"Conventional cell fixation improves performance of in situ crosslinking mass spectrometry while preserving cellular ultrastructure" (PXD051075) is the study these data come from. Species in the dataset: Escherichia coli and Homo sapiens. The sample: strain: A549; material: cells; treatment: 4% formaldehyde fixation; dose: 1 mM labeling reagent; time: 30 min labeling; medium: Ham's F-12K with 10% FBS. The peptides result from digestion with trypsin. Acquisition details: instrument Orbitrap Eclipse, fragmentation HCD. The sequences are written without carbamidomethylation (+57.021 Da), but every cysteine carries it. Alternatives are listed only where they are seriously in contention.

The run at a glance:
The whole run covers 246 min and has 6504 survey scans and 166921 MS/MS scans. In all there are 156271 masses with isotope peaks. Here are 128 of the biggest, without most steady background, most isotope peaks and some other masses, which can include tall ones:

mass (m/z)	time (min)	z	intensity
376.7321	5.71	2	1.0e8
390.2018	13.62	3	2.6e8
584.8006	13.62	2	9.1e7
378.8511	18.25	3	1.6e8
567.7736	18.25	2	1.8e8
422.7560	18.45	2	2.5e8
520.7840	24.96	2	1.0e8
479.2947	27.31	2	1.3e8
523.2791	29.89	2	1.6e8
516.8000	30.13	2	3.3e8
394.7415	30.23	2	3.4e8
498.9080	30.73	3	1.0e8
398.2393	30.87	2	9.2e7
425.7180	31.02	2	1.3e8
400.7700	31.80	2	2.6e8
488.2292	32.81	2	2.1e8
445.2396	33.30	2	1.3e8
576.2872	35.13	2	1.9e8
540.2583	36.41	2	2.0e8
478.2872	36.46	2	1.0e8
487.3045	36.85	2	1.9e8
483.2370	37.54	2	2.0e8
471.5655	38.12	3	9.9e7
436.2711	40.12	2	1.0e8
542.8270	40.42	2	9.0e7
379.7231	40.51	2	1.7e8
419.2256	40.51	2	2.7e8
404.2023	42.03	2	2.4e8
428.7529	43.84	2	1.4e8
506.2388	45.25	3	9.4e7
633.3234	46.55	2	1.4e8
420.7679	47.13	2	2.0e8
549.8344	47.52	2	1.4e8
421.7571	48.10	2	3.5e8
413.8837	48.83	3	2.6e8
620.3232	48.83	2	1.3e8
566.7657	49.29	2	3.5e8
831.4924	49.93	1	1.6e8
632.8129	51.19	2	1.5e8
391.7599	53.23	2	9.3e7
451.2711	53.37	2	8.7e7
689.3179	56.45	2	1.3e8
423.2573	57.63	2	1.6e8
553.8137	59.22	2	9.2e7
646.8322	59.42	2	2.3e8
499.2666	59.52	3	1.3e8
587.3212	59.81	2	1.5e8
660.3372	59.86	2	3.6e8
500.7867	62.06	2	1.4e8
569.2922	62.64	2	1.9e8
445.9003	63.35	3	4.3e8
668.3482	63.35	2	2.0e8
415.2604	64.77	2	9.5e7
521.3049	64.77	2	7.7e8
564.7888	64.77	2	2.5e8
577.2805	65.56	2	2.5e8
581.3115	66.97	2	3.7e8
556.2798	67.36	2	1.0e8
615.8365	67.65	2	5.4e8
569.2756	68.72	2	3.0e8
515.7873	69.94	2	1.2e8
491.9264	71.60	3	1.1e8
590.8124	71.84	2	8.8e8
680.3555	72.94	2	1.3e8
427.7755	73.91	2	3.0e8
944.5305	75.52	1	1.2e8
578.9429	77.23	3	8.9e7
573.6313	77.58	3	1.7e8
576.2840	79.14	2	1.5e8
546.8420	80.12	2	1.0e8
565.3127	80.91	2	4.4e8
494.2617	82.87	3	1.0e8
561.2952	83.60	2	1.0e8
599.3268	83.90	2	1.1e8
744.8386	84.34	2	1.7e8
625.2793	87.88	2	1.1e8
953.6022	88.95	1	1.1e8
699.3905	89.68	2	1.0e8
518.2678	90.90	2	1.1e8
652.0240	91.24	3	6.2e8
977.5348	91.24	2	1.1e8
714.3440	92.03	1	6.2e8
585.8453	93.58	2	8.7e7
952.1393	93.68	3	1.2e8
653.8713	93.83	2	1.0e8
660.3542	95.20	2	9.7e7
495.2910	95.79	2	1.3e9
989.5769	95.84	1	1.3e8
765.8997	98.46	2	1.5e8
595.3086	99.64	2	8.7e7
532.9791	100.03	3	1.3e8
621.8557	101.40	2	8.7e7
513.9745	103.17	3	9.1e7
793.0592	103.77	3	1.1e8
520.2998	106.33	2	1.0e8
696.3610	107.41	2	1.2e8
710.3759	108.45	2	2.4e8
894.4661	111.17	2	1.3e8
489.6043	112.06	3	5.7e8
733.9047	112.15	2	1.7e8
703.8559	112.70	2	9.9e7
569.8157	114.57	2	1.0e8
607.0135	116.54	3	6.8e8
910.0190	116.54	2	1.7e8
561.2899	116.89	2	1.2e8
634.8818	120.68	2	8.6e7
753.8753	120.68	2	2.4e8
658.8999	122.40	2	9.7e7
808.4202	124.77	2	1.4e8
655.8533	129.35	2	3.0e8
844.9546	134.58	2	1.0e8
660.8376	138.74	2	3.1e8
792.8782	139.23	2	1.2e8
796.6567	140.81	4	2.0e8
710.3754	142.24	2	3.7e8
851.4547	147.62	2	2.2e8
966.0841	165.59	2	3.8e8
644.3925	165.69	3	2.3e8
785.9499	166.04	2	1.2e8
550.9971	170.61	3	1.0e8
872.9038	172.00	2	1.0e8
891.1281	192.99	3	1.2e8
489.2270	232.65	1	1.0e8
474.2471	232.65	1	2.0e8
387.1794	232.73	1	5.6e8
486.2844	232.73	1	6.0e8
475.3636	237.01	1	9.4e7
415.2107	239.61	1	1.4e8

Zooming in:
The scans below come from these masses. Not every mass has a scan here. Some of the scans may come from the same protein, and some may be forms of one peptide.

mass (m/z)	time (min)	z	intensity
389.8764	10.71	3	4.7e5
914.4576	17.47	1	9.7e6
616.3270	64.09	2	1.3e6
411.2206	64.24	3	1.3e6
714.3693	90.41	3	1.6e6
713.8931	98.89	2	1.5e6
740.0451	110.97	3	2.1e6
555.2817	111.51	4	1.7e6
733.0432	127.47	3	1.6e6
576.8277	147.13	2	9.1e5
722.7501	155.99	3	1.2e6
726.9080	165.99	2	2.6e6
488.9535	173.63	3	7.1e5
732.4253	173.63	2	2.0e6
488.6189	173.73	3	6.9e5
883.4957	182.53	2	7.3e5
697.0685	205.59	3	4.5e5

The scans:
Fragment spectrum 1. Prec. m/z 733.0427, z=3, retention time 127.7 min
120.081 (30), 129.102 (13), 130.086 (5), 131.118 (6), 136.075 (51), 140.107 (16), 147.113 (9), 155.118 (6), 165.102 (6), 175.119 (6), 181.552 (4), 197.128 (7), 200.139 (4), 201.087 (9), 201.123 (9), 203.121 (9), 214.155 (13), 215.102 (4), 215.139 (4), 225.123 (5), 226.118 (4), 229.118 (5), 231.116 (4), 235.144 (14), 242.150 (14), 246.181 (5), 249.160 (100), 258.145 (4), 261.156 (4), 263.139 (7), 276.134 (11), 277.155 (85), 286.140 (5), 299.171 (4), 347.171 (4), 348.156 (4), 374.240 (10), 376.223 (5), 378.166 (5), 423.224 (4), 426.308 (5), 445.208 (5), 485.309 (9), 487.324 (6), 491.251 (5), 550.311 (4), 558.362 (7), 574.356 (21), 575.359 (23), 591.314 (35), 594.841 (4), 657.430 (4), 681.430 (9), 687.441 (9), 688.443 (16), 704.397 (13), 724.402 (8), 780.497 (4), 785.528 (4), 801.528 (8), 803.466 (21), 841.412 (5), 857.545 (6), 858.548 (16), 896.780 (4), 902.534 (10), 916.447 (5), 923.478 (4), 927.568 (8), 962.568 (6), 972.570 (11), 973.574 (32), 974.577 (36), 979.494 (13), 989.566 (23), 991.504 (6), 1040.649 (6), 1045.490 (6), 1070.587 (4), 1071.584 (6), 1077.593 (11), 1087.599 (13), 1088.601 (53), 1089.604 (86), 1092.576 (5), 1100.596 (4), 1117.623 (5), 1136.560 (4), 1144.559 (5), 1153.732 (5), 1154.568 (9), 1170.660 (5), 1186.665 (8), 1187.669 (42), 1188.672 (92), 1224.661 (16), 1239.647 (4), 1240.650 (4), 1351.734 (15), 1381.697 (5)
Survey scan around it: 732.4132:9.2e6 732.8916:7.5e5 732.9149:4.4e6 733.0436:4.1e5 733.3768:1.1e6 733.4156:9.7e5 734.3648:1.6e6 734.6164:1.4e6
Assigned peaks: y9 at 1045.490, y1 at 175.119, b7 at 841.412, y8 at 916.447, y10 at 1144.559
Peptide matches: {"MAK[Propionyl]PEEVLVVENDQGEVVR": 0.30}

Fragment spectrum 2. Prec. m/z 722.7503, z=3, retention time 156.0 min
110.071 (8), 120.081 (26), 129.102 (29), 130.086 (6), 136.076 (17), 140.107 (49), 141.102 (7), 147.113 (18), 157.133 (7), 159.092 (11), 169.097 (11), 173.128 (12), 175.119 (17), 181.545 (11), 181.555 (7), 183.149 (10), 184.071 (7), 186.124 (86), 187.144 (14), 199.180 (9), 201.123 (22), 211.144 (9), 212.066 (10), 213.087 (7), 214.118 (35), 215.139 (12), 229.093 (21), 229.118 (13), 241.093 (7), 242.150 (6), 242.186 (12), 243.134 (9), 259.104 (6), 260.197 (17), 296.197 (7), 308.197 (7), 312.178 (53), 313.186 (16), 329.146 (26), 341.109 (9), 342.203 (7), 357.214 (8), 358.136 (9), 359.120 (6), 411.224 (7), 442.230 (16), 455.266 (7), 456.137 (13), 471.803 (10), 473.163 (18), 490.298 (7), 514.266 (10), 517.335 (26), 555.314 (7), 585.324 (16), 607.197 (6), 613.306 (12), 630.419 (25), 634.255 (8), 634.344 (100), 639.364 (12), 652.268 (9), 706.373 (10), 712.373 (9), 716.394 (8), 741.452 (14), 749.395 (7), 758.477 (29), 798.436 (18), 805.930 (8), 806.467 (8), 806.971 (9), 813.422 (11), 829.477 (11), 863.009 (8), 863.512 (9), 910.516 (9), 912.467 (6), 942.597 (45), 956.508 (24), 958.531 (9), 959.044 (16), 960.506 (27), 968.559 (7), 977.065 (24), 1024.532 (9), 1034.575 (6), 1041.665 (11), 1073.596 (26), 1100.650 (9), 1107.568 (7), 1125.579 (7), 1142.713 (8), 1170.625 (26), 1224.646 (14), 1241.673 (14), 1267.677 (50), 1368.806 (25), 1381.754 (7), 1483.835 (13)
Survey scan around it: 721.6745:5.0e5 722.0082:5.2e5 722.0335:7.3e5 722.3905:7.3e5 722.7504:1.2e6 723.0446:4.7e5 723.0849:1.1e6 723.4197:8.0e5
Assigned peaks: a2 at 186.124, y8 at 942.597, b2 at 214.118, y1-H2O at 129.102, y7 at 758.477, y5 at 517.335, b3 at 329.146, y12 at 1368.806, y6 at 630.419, y17 2+ at 977.065, y1 at 147.113, b7 at 798.436, y2 at 260.197, b4 at 442.230, b11 at 1224.646, y7-NH3 at 741.452, y3 2+ at 187.144, y13 at 1483.835, y2-H2O at 242.186, y9 at 1041.665, y8 2+ at 471.803, y15 2+ M+1 at 863.512, y14 2+ M+1 at 806.971, b9 at 1024.532, y14 2+ at 806.467, y10 at 1142.713, internal LKD at 357.214, y15 2+ at 863.009, b10 at 1125.579, y17-NH3 2+ at 968.559, b10-H2O at 1107.568, b5 at 555.314, internal DIL at 342.203, y1-NH3 at 130.086
Peptide matches: {"NVDILKDPETVK[Propionyl]QLGSILK": 0.90}

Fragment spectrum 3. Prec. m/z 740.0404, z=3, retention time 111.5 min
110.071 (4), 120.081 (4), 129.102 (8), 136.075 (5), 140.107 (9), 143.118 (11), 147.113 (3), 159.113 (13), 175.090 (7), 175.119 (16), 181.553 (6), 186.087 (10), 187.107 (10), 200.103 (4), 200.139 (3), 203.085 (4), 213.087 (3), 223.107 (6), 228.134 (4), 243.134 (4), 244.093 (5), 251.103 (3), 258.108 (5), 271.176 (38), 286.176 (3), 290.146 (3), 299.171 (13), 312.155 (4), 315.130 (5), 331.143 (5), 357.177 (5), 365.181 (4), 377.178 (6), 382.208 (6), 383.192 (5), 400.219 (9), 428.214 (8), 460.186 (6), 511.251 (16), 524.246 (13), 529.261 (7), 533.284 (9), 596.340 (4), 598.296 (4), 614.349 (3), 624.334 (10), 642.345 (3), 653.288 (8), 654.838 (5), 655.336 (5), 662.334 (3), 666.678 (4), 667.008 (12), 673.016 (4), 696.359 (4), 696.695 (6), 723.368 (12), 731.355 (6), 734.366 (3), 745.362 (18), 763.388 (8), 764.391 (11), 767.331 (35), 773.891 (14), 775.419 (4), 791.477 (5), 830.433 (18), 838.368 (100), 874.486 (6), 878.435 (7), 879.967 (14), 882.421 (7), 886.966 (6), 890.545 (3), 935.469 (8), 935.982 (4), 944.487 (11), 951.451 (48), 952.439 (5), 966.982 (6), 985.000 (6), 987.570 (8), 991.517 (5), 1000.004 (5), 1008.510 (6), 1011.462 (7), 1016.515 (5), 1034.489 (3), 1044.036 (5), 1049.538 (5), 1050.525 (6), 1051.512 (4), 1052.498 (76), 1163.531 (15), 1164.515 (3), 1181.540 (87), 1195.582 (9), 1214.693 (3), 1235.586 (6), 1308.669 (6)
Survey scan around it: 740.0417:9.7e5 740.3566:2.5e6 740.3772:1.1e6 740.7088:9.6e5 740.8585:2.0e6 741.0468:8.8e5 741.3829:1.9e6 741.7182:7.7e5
Assigned peaks: y6 at 745.362, y13 2+ at 830.433, y1 at 175.119, y12 2+ at 773.891, y14 2+ at 879.967, y11 2+ at 723.368, y15 2+ at 944.487, y4 at 533.284, y9 at 1195.582, internal AQEV at 428.214, y7 at 882.421, y8 at 1011.462, a2 at 175.090, y17 3+ M+1 at 696.695, y10 at 1308.669, b4 at 460.186, y16 2+ at 1008.510, internal QEV at 357.177, y10 2+ M+1 at 655.336, y16-NH3 2+ at 1000.004, y17 2+ at 1044.036, b3 at 331.143, y10 2+ at 654.838, b2 at 203.085, y17 3+ at 696.359, y9 2+ at 598.296, y15-NH3 2+ at 935.982, immonium H at 110.071, precursor-NH3 3+ at 734.366
Peptide matches: {"MAQEVLTHLK[Propionyl]EHPDAWTR": 0.90}

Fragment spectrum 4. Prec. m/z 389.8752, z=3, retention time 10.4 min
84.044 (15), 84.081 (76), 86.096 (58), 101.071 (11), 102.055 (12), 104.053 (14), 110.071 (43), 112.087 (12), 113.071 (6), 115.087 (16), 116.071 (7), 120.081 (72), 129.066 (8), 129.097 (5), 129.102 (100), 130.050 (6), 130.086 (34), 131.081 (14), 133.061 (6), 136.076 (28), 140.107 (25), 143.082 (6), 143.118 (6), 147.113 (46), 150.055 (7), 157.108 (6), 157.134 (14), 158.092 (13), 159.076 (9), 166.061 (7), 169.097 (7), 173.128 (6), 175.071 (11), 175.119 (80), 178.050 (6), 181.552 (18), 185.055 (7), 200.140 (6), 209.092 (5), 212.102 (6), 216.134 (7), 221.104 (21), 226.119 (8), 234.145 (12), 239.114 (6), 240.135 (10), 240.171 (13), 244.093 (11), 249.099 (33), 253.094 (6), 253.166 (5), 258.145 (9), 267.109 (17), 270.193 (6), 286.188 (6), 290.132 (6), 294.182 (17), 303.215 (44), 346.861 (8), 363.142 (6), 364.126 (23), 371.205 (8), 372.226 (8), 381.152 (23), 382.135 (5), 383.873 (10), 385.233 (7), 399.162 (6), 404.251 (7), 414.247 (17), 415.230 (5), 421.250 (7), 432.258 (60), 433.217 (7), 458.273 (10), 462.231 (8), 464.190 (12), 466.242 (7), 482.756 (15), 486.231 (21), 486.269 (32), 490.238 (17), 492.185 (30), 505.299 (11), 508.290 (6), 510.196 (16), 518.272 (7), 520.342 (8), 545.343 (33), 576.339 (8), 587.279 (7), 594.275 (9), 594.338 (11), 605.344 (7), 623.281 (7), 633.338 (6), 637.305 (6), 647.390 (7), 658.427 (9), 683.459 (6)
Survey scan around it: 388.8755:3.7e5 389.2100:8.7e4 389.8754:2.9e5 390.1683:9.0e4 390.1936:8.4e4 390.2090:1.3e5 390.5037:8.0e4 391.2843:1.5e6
Assigned peaks: y1 at 175.119, immonium K-NH3 at 84.081, y3 at 432.258, immonium L/I at 86.096, y2 at 303.215, immonium H at 110.071, b2-H2O at 249.099, y4 at 545.343, b4-H2O at 492.185, b3-H2O at 364.126, internal HDQ at 381.152, y3-H2O at 414.247, b2 at 267.109, b4 at 510.196, immonium E-H2O at 84.044, y1-NH3 at 158.092, a1 at 102.055, immonium R-NH3 at 112.087, immonium Q at 101.071, precursor-H2O 3+ at 383.873, y5 at 658.427, y8 3+ at 346.861, b5 at 623.281, y6-NH3 2+ at 385.233, y1-H2O at 157.108, y2-NH3 at 286.188, a2 at 239.114, b3 at 382.135, y3-NH3 at 415.230
Peptide matches: {"EHDQLIEKR": 0.99}

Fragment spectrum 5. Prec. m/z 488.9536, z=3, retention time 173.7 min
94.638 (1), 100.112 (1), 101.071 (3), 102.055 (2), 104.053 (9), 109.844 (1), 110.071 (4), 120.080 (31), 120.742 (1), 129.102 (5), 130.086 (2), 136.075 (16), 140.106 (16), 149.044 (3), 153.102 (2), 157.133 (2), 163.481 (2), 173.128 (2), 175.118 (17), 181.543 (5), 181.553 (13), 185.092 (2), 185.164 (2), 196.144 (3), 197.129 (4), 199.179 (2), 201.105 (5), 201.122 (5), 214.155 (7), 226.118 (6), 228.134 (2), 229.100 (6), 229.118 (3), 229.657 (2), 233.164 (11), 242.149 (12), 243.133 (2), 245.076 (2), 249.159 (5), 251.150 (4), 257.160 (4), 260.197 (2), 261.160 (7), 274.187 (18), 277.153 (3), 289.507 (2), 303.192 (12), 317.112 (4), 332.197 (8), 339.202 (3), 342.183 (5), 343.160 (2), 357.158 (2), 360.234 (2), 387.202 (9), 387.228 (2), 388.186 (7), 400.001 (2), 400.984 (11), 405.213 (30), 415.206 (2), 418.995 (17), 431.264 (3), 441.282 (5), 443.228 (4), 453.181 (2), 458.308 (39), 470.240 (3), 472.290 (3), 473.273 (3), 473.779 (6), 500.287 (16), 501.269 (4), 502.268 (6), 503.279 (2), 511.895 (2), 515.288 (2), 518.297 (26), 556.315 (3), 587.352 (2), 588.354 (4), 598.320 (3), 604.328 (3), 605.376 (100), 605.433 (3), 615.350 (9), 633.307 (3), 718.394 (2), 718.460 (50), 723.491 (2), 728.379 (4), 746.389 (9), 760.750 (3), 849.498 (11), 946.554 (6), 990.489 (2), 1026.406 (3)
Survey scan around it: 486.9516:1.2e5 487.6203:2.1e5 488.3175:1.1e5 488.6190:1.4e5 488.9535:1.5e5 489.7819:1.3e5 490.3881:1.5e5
Assigned peaks: y4 at 605.376, y5 at 718.460, y3 at 458.308, immonium F at 120.080, b3 at 405.213, b4 at 518.297, y2 at 274.187, y1 at 175.118, b4-H2O at 500.287, immonium Y at 136.075, b2 at 242.149, y4 2+ at 303.192, internal LF-CO at 233.164, y6 at 849.498, b5 at 615.350, b3-H2O at 387.202, b6 at 746.389, immonium M at 104.053, internal FK[Propionyl] at 332.197, b3-NH3 at 388.186, internal LF at 261.160, a2 at 214.155, internal PM at 229.100, b4-NH3 M+1 at 502.268, y7 2+ at 473.779, y7 at 946.554, internal LPM at 342.183, internal PM-CO at 201.105, internal LY-CO at 249.159, y3-NH3 at 441.282, b6-H2O at 728.379, y2-NH3 at 257.160, y4-NH3 at 588.354, b4-NH3 at 501.269, b5-NH3 at 598.320, internal FK[Propionyl]V at 431.264, internal LY at 277.153, a1 at 101.071, a6 at 718.394, a5 at 587.352, y3 2+ at 229.657
Peptide matches: {"QLYLPMLFK[Propionyl]VR with an M+1 precursor": 0.90}

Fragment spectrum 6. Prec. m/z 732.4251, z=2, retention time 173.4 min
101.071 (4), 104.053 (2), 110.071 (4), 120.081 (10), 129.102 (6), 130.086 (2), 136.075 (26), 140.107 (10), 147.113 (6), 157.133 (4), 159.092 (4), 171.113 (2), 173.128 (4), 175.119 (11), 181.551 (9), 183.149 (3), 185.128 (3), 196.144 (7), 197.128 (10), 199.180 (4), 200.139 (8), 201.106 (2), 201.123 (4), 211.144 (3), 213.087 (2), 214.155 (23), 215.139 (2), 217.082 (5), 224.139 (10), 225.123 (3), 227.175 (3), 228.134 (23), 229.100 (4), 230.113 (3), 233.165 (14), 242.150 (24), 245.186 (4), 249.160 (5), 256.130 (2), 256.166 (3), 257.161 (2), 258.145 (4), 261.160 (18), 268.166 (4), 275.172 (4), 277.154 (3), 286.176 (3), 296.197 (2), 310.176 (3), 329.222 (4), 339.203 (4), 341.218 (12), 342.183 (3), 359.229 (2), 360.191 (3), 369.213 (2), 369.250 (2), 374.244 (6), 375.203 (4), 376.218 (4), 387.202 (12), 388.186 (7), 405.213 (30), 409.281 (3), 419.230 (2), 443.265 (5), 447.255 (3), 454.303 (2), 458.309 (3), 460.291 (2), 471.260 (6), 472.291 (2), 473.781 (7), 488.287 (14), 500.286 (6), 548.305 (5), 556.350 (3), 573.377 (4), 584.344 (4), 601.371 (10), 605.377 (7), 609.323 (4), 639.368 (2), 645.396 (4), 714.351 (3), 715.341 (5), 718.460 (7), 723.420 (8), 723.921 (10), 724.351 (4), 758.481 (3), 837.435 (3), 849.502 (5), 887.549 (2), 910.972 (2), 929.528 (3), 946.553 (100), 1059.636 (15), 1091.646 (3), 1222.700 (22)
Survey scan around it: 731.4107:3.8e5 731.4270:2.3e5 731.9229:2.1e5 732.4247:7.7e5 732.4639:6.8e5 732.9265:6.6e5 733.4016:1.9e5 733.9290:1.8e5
Assigned peaks: y7 at 946.553, b3 at 405.213, immonium Y at 136.075, b2 at 242.150, a2 at 214.155, y9 at 1222.700, internal LF at 261.160, y8 at 1059.636, internal LF-CO at 233.165, b3-H2O at 387.202, y1 at 175.119, b2-H2O at 224.139, immonium F at 120.081, precursor-H2O 2+ M+1 at 723.921, precursor-H2O 2+ at 723.420, y4 at 605.377, y7 2+ at 473.781, y5 at 718.460, b3-NH3 at 388.186, b4-H2O at 500.286, y6 at 849.502, internal LY-CO at 249.160, internal PM at 229.100, a1 at 101.071, internal LY at 277.154, internal LP-CO at 183.149, y3 at 458.309, internal LPM at 342.183, internal LP at 211.144, b2-NH3 at 225.123, y7-NH3 at 929.528, internal PM-CO at 201.106, y2-NH3 at 257.161, immonium M at 104.053
Peptide matches: {"QLYLPMLFK[Propionyl]VR": 0.90}

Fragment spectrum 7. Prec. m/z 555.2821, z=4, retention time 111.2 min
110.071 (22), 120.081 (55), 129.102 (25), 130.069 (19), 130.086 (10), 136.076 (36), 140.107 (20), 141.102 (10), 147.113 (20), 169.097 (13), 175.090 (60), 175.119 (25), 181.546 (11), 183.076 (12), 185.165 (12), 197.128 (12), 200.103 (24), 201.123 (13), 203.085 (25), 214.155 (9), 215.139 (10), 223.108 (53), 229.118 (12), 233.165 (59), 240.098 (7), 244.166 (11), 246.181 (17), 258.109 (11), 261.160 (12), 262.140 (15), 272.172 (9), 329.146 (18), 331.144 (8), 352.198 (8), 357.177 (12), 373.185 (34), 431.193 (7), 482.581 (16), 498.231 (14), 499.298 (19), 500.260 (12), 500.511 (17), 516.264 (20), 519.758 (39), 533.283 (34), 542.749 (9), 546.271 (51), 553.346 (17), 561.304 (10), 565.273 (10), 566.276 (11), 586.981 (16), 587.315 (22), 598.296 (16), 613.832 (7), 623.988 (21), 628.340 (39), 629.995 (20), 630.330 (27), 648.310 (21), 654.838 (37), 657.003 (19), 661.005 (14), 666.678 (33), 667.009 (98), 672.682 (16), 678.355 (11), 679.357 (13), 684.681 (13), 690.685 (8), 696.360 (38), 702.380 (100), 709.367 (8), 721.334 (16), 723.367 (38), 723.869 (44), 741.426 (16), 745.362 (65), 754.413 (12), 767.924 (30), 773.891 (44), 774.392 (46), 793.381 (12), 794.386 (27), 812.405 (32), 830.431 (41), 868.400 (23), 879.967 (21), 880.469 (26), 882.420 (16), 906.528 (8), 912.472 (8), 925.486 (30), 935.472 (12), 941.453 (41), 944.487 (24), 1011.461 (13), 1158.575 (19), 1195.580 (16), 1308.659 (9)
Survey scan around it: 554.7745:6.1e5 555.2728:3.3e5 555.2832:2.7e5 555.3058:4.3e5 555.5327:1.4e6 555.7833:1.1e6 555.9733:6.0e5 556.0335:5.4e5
Same neutral mass as scan 3, in a different charge state and at about the same time. Recurring here: that scan's y10, y10 2+, y11 2+, y12 2+, y13 2+, y14 2+, y15 2+ and y17 3+.
Assigned peaks: y6 at 745.362, a2 at 175.090, y12 2+ M+1 at 774.392, y12 2+ at 773.891, y11 2+ M+1 at 723.869, y13 2+ at 830.431, y17 3+ at 696.360, y11 2+ at 723.367, y10 2+ at 654.838, y4 at 533.283, y6 2+ at 373.185, y15 3+ M+1 at 630.330, y14 2+ M+1 at 880.469, y1 at 175.119, b2 at 203.085, y15 2+ at 944.487, y14 3+ M+1 at 587.315, immonium H at 110.071, y5 at 648.310, y14 2+ at 879.967, y15 3+ at 629.995, y12 3+ at 516.264, internal AQE at 329.146, y11 3+ at 482.581, y9 2+ at 598.296, y9 at 1195.580, y7 at 882.420, y14 3+ at 586.981, y16 3+ at 672.682, y8 at 1011.461, internal QEV at 357.177, y10 at 1308.659, internal LTH at 352.198, b3 at 331.144
Peptide matches: {"MAQEVLTHLK[Propionyl]EHPDAWTR": 0.90}

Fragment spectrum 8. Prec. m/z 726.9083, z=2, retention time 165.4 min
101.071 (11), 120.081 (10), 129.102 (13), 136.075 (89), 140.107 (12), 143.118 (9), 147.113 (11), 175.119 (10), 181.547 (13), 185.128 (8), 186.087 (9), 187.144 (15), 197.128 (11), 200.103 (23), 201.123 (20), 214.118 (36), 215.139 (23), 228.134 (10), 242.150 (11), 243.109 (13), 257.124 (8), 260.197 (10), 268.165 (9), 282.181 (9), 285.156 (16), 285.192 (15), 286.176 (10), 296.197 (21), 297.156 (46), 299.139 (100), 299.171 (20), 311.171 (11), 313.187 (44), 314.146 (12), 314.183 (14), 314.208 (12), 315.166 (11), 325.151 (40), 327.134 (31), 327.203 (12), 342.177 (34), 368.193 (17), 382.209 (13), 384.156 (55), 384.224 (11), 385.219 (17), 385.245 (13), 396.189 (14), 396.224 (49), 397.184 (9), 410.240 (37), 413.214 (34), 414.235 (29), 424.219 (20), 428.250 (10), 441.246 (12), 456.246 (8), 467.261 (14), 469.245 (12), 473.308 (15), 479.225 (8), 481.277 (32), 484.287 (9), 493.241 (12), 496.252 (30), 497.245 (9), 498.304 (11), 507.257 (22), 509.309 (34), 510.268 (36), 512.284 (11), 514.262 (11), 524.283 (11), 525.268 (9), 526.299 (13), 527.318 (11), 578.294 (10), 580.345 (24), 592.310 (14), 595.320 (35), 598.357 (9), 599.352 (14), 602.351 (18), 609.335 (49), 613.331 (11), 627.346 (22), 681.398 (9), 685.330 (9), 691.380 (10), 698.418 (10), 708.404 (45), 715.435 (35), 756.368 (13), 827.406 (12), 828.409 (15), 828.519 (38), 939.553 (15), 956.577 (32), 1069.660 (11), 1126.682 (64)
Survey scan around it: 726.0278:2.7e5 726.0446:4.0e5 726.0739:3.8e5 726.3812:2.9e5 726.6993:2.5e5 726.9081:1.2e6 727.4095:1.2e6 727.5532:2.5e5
Assigned peaks: a2 at 299.139, immonium Y at 136.075, y10 at 1126.682, b3 at 384.156, y7 at 828.519, y6 at 715.435, y8 at 956.577, b2 at 327.134, internal GLQ at 299.171, y5 at 602.351, y8-NH3 at 939.553, y4 at 473.308, y1-H2O at 129.102, internal NVI at 327.203, y1 at 147.113, immonium Q at 101.071, y9 at 1069.660, y2 at 260.197, b4-H2O at 479.225, internal LENV at 456.246
Peptide matches: {"YYGLQILENVIK": 0.99}

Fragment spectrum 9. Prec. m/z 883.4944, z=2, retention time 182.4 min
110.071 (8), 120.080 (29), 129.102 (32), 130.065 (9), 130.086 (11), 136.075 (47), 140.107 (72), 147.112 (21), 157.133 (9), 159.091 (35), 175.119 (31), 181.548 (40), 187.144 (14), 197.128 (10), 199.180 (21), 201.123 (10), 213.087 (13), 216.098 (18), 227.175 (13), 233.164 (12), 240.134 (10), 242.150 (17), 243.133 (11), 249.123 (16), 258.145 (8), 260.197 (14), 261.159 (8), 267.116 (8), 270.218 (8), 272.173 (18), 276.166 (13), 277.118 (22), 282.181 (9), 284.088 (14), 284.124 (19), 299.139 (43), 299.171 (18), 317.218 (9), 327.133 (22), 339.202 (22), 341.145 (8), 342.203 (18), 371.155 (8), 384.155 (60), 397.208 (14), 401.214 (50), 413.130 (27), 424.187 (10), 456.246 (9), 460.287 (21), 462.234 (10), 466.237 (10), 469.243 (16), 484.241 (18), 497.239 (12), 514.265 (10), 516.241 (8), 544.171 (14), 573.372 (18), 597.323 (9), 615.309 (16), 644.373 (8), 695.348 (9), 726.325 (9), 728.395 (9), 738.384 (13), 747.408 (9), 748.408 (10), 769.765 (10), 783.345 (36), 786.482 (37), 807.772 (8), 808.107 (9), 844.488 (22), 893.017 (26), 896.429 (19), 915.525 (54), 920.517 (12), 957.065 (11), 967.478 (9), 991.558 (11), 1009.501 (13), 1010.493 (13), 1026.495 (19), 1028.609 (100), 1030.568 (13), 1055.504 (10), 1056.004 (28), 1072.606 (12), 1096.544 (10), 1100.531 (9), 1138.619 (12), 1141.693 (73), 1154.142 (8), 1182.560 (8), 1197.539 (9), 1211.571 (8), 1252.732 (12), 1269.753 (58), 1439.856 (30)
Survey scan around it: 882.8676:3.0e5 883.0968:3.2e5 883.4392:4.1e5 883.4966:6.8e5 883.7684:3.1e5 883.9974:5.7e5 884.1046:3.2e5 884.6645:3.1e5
Compared with scan 8, this peptide measures about 313.17 Da heavier. Recurring here: that scan's b2 and b3. Moved by the same mass: scan 8's y1 to 460.287 (y3 here), y2 to 573.372 (y4 here), y4 to 786.482 (y6 here), y5 to 915.525 (y7 here), y6 to 1028.609 (y8 here).
Assigned peaks: y8 at 1028.609, y9 at 1141.693, b3 at 384.155, y10 at 1269.753, y7 at 915.525, immonium Y at 136.075, a2 at 299.139, y6 at 786.482, y1 at 175.119, y12 at 1439.856, b2 at 327.133, y3 at 460.287, internal GLQ at 299.171, y4 at 573.372, a4 at 469.243, b6 at 738.384, y2 at 276.166, y10-NH3 at 1252.732, b4 at 497.239, internal YGLQ at 462.234, internal LENV at 456.246
Peptide matches: {"YYGLQILENVIK[Propionyl]TR": 0.90}

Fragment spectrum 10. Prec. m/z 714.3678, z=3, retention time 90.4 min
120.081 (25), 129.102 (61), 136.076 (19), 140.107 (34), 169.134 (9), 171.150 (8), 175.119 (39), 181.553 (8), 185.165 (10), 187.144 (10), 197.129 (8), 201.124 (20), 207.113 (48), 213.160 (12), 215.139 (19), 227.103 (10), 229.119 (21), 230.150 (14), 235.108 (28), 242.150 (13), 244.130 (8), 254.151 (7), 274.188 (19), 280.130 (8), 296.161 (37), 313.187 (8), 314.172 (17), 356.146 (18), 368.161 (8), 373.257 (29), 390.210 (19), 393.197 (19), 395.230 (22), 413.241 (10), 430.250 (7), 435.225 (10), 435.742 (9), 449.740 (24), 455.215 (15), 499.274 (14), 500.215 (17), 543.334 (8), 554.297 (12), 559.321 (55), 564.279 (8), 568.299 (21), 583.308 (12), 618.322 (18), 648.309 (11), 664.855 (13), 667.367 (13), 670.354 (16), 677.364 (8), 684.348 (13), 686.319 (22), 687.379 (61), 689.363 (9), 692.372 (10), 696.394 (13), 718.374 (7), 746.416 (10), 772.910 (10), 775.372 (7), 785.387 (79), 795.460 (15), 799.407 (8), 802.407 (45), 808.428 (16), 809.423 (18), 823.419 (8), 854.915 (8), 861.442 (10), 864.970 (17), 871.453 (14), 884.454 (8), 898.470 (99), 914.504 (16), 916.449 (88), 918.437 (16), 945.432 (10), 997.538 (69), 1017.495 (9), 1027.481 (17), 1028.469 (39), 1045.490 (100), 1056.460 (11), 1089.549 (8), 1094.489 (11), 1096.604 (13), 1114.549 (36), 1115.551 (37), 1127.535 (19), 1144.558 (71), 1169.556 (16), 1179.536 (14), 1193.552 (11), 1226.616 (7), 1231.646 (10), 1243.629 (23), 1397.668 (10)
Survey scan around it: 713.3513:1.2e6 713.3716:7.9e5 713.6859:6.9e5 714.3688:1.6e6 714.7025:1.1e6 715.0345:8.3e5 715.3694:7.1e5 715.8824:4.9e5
Assigned peaks: y9 at 1045.490, b8 at 898.470, y8 at 916.449, b7 at 785.387, y10 at 1144.558, b9 at 997.538, y6 at 687.379, y5 at 559.321, y7 at 802.407, y1 at 175.119, y9-NH3 at 1028.469, y3 at 373.257, b8 2+ at 449.740, y11 at 1243.629, b6 at 686.319, internal EV at 229.119, internal PEEVL at 568.299, internal EV-CO at 201.124, y2 at 274.188, b7 2+ at 393.197, y10-NH3 at 1127.535, internal PEE at 356.146, y9-H2O at 1027.481, b12 2+ at 670.354, internal PEEV at 455.215, b9 2+ at 499.274, b10 at 1096.604, internal PEEVLV at 667.367, internal VL at 213.160, internal PE at 227.103, internal VL-CO at 185.165
Peptide matches: {"MAKPEEVLVVENDQGEVVR": 0.99}
Looks chimeric with: ARPFPDGLAEDIDKGEVSAR (3+), giving y6 at 618.322, b6 at 684.348, y7 at 746.416, y8 at 861.442, y10 at 1089.549, b11 at 1169.556, b13 at 1397.668

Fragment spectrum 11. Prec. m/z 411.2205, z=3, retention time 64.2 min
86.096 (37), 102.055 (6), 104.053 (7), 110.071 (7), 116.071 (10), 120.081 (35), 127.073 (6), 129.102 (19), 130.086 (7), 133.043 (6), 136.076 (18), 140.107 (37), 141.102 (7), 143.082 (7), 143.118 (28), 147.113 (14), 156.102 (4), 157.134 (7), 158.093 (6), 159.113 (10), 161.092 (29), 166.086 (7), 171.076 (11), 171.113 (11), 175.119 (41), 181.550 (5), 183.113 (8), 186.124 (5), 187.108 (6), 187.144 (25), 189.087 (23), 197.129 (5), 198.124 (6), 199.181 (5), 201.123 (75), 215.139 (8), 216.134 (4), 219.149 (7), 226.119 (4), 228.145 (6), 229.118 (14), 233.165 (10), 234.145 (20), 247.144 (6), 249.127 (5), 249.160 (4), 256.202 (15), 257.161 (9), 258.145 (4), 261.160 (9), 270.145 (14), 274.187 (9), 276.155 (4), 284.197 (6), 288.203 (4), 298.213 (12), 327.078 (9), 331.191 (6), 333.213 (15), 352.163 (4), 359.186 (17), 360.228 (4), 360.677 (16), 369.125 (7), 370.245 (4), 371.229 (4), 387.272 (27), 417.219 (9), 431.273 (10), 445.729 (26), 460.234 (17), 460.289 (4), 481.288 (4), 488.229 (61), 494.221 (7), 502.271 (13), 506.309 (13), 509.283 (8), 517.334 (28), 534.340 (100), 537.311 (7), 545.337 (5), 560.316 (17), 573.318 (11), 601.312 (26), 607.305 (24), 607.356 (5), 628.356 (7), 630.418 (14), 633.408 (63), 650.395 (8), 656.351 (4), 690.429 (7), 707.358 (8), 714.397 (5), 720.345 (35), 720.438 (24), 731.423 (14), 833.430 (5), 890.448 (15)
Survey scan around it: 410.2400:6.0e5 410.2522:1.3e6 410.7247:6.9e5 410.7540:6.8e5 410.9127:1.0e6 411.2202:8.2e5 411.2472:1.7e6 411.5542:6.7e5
Assigned peaks: a2 at 201.123, y1 at 175.119, immonium L/I at 86.096, y5 at 720.345, y7 2+ at 445.729, y4 at 560.316, y5 2+ at 360.677, y7 at 890.448, b2 at 229.118, y8 2+ at 502.271, y3 at 431.273, y6 2+ at 417.219, internal LLG at 284.197, immonium E at 102.055, immonium C(cam) at 133.043, y1-NH3 at 158.093, y6 at 833.430, y5-NH3 2+ at 352.163
Peptide matches: {"DLLGLCEQKR": 0.99}

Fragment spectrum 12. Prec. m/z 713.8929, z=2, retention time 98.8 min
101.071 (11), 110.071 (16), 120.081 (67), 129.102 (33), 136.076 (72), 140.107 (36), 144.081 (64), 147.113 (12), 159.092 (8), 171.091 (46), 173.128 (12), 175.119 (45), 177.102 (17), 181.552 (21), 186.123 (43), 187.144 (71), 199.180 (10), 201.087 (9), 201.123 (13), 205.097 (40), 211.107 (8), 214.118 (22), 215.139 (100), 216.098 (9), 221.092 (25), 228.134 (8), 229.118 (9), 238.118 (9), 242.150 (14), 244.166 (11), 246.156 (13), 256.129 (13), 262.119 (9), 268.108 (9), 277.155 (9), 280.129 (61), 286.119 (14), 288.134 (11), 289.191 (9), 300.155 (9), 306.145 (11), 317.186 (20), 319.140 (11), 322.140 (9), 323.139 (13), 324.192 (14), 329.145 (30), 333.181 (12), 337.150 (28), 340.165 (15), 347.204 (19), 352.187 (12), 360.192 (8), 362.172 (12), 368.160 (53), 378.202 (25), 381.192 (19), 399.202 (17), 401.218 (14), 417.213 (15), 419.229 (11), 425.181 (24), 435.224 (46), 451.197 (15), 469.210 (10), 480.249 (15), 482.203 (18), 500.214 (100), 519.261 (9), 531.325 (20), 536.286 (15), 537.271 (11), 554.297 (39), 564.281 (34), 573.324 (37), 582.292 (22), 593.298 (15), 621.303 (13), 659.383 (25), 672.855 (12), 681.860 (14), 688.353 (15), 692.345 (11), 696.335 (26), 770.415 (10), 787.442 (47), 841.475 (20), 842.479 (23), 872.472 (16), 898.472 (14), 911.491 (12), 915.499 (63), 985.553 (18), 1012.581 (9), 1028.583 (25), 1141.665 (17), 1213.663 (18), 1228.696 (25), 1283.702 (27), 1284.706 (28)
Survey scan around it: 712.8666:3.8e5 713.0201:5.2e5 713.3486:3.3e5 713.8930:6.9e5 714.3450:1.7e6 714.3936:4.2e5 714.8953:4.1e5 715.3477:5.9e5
Assigned peaks: a2 at 186.123, y5 at 573.324, y1-H2O at 129.102, b3 at 329.145, b2 at 214.118, y8 at 985.553, y10 at 1213.663, y7 at 872.472, y6 at 688.353, y1 at 147.113
Peptide matches: {"NVDILK[Propionyl]DPETVK": 0.40}

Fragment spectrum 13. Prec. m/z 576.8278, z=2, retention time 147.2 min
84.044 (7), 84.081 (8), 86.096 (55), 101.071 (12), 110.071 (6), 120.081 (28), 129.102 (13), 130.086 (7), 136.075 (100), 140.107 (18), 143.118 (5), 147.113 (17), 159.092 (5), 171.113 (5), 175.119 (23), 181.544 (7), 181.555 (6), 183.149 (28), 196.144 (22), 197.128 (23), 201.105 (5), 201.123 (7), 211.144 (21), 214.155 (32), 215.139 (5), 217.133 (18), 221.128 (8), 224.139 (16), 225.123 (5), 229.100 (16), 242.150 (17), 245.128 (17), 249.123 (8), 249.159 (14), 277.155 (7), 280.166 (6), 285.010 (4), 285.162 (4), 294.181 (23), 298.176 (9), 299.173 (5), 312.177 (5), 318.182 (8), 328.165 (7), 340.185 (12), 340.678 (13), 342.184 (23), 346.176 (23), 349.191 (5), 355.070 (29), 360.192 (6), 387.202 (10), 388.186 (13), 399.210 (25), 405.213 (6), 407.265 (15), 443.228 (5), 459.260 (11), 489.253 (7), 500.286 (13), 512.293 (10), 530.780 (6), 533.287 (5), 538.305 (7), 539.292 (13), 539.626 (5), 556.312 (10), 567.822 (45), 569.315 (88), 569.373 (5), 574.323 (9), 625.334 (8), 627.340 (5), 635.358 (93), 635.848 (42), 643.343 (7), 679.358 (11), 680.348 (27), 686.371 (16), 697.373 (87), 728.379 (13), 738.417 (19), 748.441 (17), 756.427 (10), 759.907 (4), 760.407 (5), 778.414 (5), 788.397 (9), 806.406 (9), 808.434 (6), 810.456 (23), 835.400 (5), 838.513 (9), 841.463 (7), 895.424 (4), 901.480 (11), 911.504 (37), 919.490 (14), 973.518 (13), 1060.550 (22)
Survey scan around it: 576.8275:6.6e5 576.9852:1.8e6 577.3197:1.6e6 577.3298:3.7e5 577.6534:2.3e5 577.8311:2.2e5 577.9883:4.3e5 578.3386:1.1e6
Against scan 6, this peptide measures about 311.19 Da lighter. The peaks in common include scan 6's b2 and b3. Moved by the same mass: that scan's y3 to 147.113 (y1 here), y4 to 294.181 (y2 here), y5 to 407.265 (y3 here), y6 to 538.305 (y4 here), y7 to 635.358 (y5 here).
Assigned peaks: immonium Y at 136.075, y5 at 635.358, immonium L/I at 86.096, precursor-H2O 2+ at 567.822, y7 at 911.504, a2 at 214.155, immonium F at 120.081, y2 at 294.181, internal LPM at 342.184, y6 at 748.441, b2 at 242.150, y1 at 147.113, b2-H2O at 224.139, y3 at 407.265, b3-NH3 at 388.186, y1-H2O at 129.102, b6-H2O at 728.379, b4-H2O at 500.286, a1 at 101.071, b3-H2O at 387.202, immonium K-NH3 at 84.081, y5 2+ at 318.182, internal PMLF at 489.253, y4 at 538.305, y2-NH3 at 277.155, immonium Q-NH3 at 84.044, b7-H2O at 841.463, y1-NH3 at 130.086, b3 at 405.213, b2-NH3 at 225.123
Peptide matches: {"QLYLPMLFK": 0.99}
Looks chimeric with: LPFTPLSYIQGLSHR (3+), giving y1 at 175.119, b2 at 211.144, y2 at 312.177, y3 at 399.210, b4 at 459.260, y4 at 512.293, b5 at 556.312, y5 at 569.315, y6 at 697.373, b7 at 756.427, y7 at 810.456, b8 at 919.490, y8 at 973.518, y9 at 1060.550

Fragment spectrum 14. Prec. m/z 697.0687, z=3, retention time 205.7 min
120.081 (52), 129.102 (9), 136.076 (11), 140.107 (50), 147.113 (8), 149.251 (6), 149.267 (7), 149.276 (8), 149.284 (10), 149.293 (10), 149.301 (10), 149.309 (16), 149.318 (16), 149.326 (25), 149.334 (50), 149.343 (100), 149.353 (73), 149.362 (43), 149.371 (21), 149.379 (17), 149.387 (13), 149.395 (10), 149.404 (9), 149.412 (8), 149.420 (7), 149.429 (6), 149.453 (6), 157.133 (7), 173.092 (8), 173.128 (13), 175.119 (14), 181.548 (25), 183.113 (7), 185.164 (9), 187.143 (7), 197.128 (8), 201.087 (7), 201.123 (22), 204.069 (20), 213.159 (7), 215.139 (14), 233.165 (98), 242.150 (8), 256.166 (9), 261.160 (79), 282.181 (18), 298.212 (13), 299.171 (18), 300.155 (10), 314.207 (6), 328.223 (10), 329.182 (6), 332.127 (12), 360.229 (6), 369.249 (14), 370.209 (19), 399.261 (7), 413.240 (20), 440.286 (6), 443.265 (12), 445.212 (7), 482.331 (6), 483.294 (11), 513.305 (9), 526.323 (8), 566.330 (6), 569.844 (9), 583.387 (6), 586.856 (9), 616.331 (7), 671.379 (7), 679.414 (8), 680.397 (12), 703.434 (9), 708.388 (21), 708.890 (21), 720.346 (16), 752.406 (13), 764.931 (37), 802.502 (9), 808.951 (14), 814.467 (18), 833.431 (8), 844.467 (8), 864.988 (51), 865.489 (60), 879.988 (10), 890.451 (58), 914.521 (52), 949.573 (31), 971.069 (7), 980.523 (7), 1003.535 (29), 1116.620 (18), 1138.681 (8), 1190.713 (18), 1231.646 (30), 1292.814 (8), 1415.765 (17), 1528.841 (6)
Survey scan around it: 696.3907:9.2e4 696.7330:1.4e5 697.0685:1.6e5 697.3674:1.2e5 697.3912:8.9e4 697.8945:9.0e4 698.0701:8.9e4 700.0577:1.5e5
Assigned peaks: a2 at 233.165, b2 at 261.160, y14 2+ M+1 at 865.489, y7 at 890.451, y15 2+ at 914.521, immonium F at 120.081, y14 2+ at 864.988, y10 at 1231.646, y8 at 1003.535, y11 2+ M+1 at 708.890, y11 2+ at 708.388, internal IK[Propionyl]D at 413.240, y9 at 1116.620, y13 2+ at 814.467, y11 at 1415.765, y5 at 720.346, y1 at 175.119, b4-H2O at 443.265, y6 at 833.431, internal IK[Propionyl]DL at 526.323, y10 2+ at 616.331, y16 2+ at 971.069, y12 at 1528.841, b3 at 360.229, internal LVT at 314.207
Peptide matches: {"FLVTVIK[Propionyl]DLLGLCEQKR with an M+1 precursor": 0.90}

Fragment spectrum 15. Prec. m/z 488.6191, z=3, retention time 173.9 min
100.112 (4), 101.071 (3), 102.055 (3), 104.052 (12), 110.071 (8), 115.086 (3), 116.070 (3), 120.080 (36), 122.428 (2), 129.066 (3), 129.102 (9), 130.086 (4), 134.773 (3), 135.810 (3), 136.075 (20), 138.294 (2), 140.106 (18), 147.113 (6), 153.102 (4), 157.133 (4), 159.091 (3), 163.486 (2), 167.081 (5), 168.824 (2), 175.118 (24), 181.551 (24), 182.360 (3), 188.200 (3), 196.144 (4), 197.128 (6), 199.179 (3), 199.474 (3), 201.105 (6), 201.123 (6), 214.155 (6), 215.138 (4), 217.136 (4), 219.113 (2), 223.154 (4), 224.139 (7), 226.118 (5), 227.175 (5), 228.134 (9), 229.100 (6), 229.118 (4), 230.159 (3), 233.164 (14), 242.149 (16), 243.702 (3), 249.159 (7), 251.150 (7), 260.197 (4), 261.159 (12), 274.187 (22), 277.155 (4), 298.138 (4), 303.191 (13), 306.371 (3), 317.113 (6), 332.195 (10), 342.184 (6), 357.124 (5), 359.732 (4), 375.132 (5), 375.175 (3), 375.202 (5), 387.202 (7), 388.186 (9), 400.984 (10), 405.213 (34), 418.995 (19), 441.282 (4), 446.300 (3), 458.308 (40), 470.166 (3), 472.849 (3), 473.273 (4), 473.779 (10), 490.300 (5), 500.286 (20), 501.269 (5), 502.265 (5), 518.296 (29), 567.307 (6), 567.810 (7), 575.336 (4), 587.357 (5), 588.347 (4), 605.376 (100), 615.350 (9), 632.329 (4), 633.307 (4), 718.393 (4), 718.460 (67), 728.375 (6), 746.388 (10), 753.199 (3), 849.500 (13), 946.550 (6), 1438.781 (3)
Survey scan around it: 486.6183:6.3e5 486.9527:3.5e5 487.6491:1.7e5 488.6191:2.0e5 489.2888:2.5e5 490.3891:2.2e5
The same neutral mass as scan 6, at another charge. Shared peaks include that scan's b3, y1, y3, y4, y5, y6, y7 and y7 2+.
Assigned peaks: y4 at 605.376, y5 at 718.460, y3 at 458.308, immonium F at 120.080, b3 at 405.213, b4 at 518.296, y1 at 175.118, y2 at 274.187, b4-H2O at 500.286, immonium Y at 136.075, b2 at 242.149, internal LF-CO at 233.164, y4 2+ at 303.191, y6 at 849.500, internal LF at 261.159, immonium M at 104.052, y7 2+ at 473.779, b6 at 746.388, internal FK[Propionyl] at 332.195, b3-NH3 at 388.186, b5 at 615.350, b3-H2O at 387.202, b2-H2O at 224.139, internal LY-CO at 249.159, a2 at 214.155, b6-H2O at 728.375, internal PM-CO at 201.105, internal LPM at 342.184, internal PM at 229.100, y7 at 946.550, b4-NH3 at 501.269, a5 at 587.357, a4 at 490.300, internal LY at 277.155, y3-NH3 at 441.282, y5 2+ at 359.732, y4-NH3 at 588.347, a6 at 718.393, a1 at 101.071
Peptide matches: {"QLYLPMLFK[Propionyl]VR": 0.90}

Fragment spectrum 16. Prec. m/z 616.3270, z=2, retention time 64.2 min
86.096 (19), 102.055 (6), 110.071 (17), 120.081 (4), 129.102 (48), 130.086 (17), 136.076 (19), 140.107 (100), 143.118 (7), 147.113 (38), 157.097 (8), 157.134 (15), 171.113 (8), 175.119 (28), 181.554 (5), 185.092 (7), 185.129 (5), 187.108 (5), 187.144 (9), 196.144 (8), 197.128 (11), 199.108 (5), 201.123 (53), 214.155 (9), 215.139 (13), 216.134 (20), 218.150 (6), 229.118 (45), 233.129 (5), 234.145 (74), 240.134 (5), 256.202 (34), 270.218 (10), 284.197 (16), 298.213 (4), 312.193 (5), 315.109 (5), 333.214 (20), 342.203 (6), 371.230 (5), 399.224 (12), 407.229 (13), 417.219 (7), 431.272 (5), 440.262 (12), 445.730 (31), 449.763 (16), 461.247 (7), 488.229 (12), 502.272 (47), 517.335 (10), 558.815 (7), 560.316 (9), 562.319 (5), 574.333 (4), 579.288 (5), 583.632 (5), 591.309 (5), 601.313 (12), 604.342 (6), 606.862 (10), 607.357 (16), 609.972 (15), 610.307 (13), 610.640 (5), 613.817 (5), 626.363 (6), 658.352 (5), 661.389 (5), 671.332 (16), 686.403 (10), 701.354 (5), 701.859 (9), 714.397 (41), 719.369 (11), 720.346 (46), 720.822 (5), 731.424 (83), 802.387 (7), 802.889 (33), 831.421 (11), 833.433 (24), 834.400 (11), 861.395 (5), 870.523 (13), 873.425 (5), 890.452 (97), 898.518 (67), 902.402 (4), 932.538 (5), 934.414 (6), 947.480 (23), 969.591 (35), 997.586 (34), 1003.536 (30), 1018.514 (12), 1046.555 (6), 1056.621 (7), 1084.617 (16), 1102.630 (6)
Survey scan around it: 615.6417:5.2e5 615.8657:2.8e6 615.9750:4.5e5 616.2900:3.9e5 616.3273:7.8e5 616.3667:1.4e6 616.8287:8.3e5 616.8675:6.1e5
Same neutral mass as scan 11, at another charge and at about the same time. The peaks in common include that scan's y3, y4, y5, y6, y6 2+, y7, y7 2+ and y8 2+.
Assigned peaks: y7 at 890.452, a2 at 201.123, y8 2+ at 502.272, y5 at 720.346, b2 at 229.118, y7 2+ at 445.730, y8 at 1003.536, y1 at 175.119, y6 at 833.433, immonium L/I at 86.096, internal LLG at 284.197, b4 at 399.224, y4 at 560.316, y9 2+ at 558.815, y6 2+ at 417.219, b3 at 342.203, immonium E at 102.055, a4 at 371.230, y3 at 431.272, y7-NH3 at 873.425
Peptide matches: {"DLLGLCEQKR": 0.99}

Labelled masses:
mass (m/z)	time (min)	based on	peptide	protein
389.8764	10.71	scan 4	EHDQLIEKR	XPO1
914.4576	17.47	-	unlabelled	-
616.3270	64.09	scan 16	DLLGLCEQKR	XPO1
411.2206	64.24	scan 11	DLLGLCEQKR	XPO1
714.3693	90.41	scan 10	MAKPEEVLVVENDQGEVVR	XPO1
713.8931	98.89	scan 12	NVDILK[Propionyl]DPETVK (only a guess)	XPO1, if the peptide is right
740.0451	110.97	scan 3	MAQEVLTHLK[Propionyl]EHPDAWTR	XPO1
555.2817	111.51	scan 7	MAQEVLTHLK[Propionyl]EHPDAWTR	XPO1
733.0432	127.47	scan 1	MAK[Propionyl]PEEVLVVENDQGEVVR (only a guess)	XPO1, if the peptide is right
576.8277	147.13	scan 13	QLYLPMLFK	XPO1
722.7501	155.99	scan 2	NVDILKDPETVK[Propionyl]QLGSILK	XPO1
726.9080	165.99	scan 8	YYGLQILENVIK	XPO1
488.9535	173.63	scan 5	QLYLPMLFK[Propionyl]VR with an M+1 precursor	XPO1
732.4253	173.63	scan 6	QLYLPMLFK[Propionyl]VR	XPO1
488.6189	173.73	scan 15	QLYLPMLFK[Propionyl]VR	XPO1
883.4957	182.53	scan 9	YYGLQILENVIK[Propionyl]TR	XPO1
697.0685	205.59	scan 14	FLVTVIK[Propionyl]DLLGLCEQKR with an M+1 precursor	XPO1

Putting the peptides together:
- Scans 2, 3, 4, 5, 6, 7, 8, 9, 10, 11, 13, 14, 15 and 16: 10 peptides of Exportin-1 (XPO1, O14980). These scans cover residues 45-62, 77-90, 332-340, 407-417, 424-442, 516-532 and 675-693 of its 1071 residues. Scans 1 and 12 may belong here too.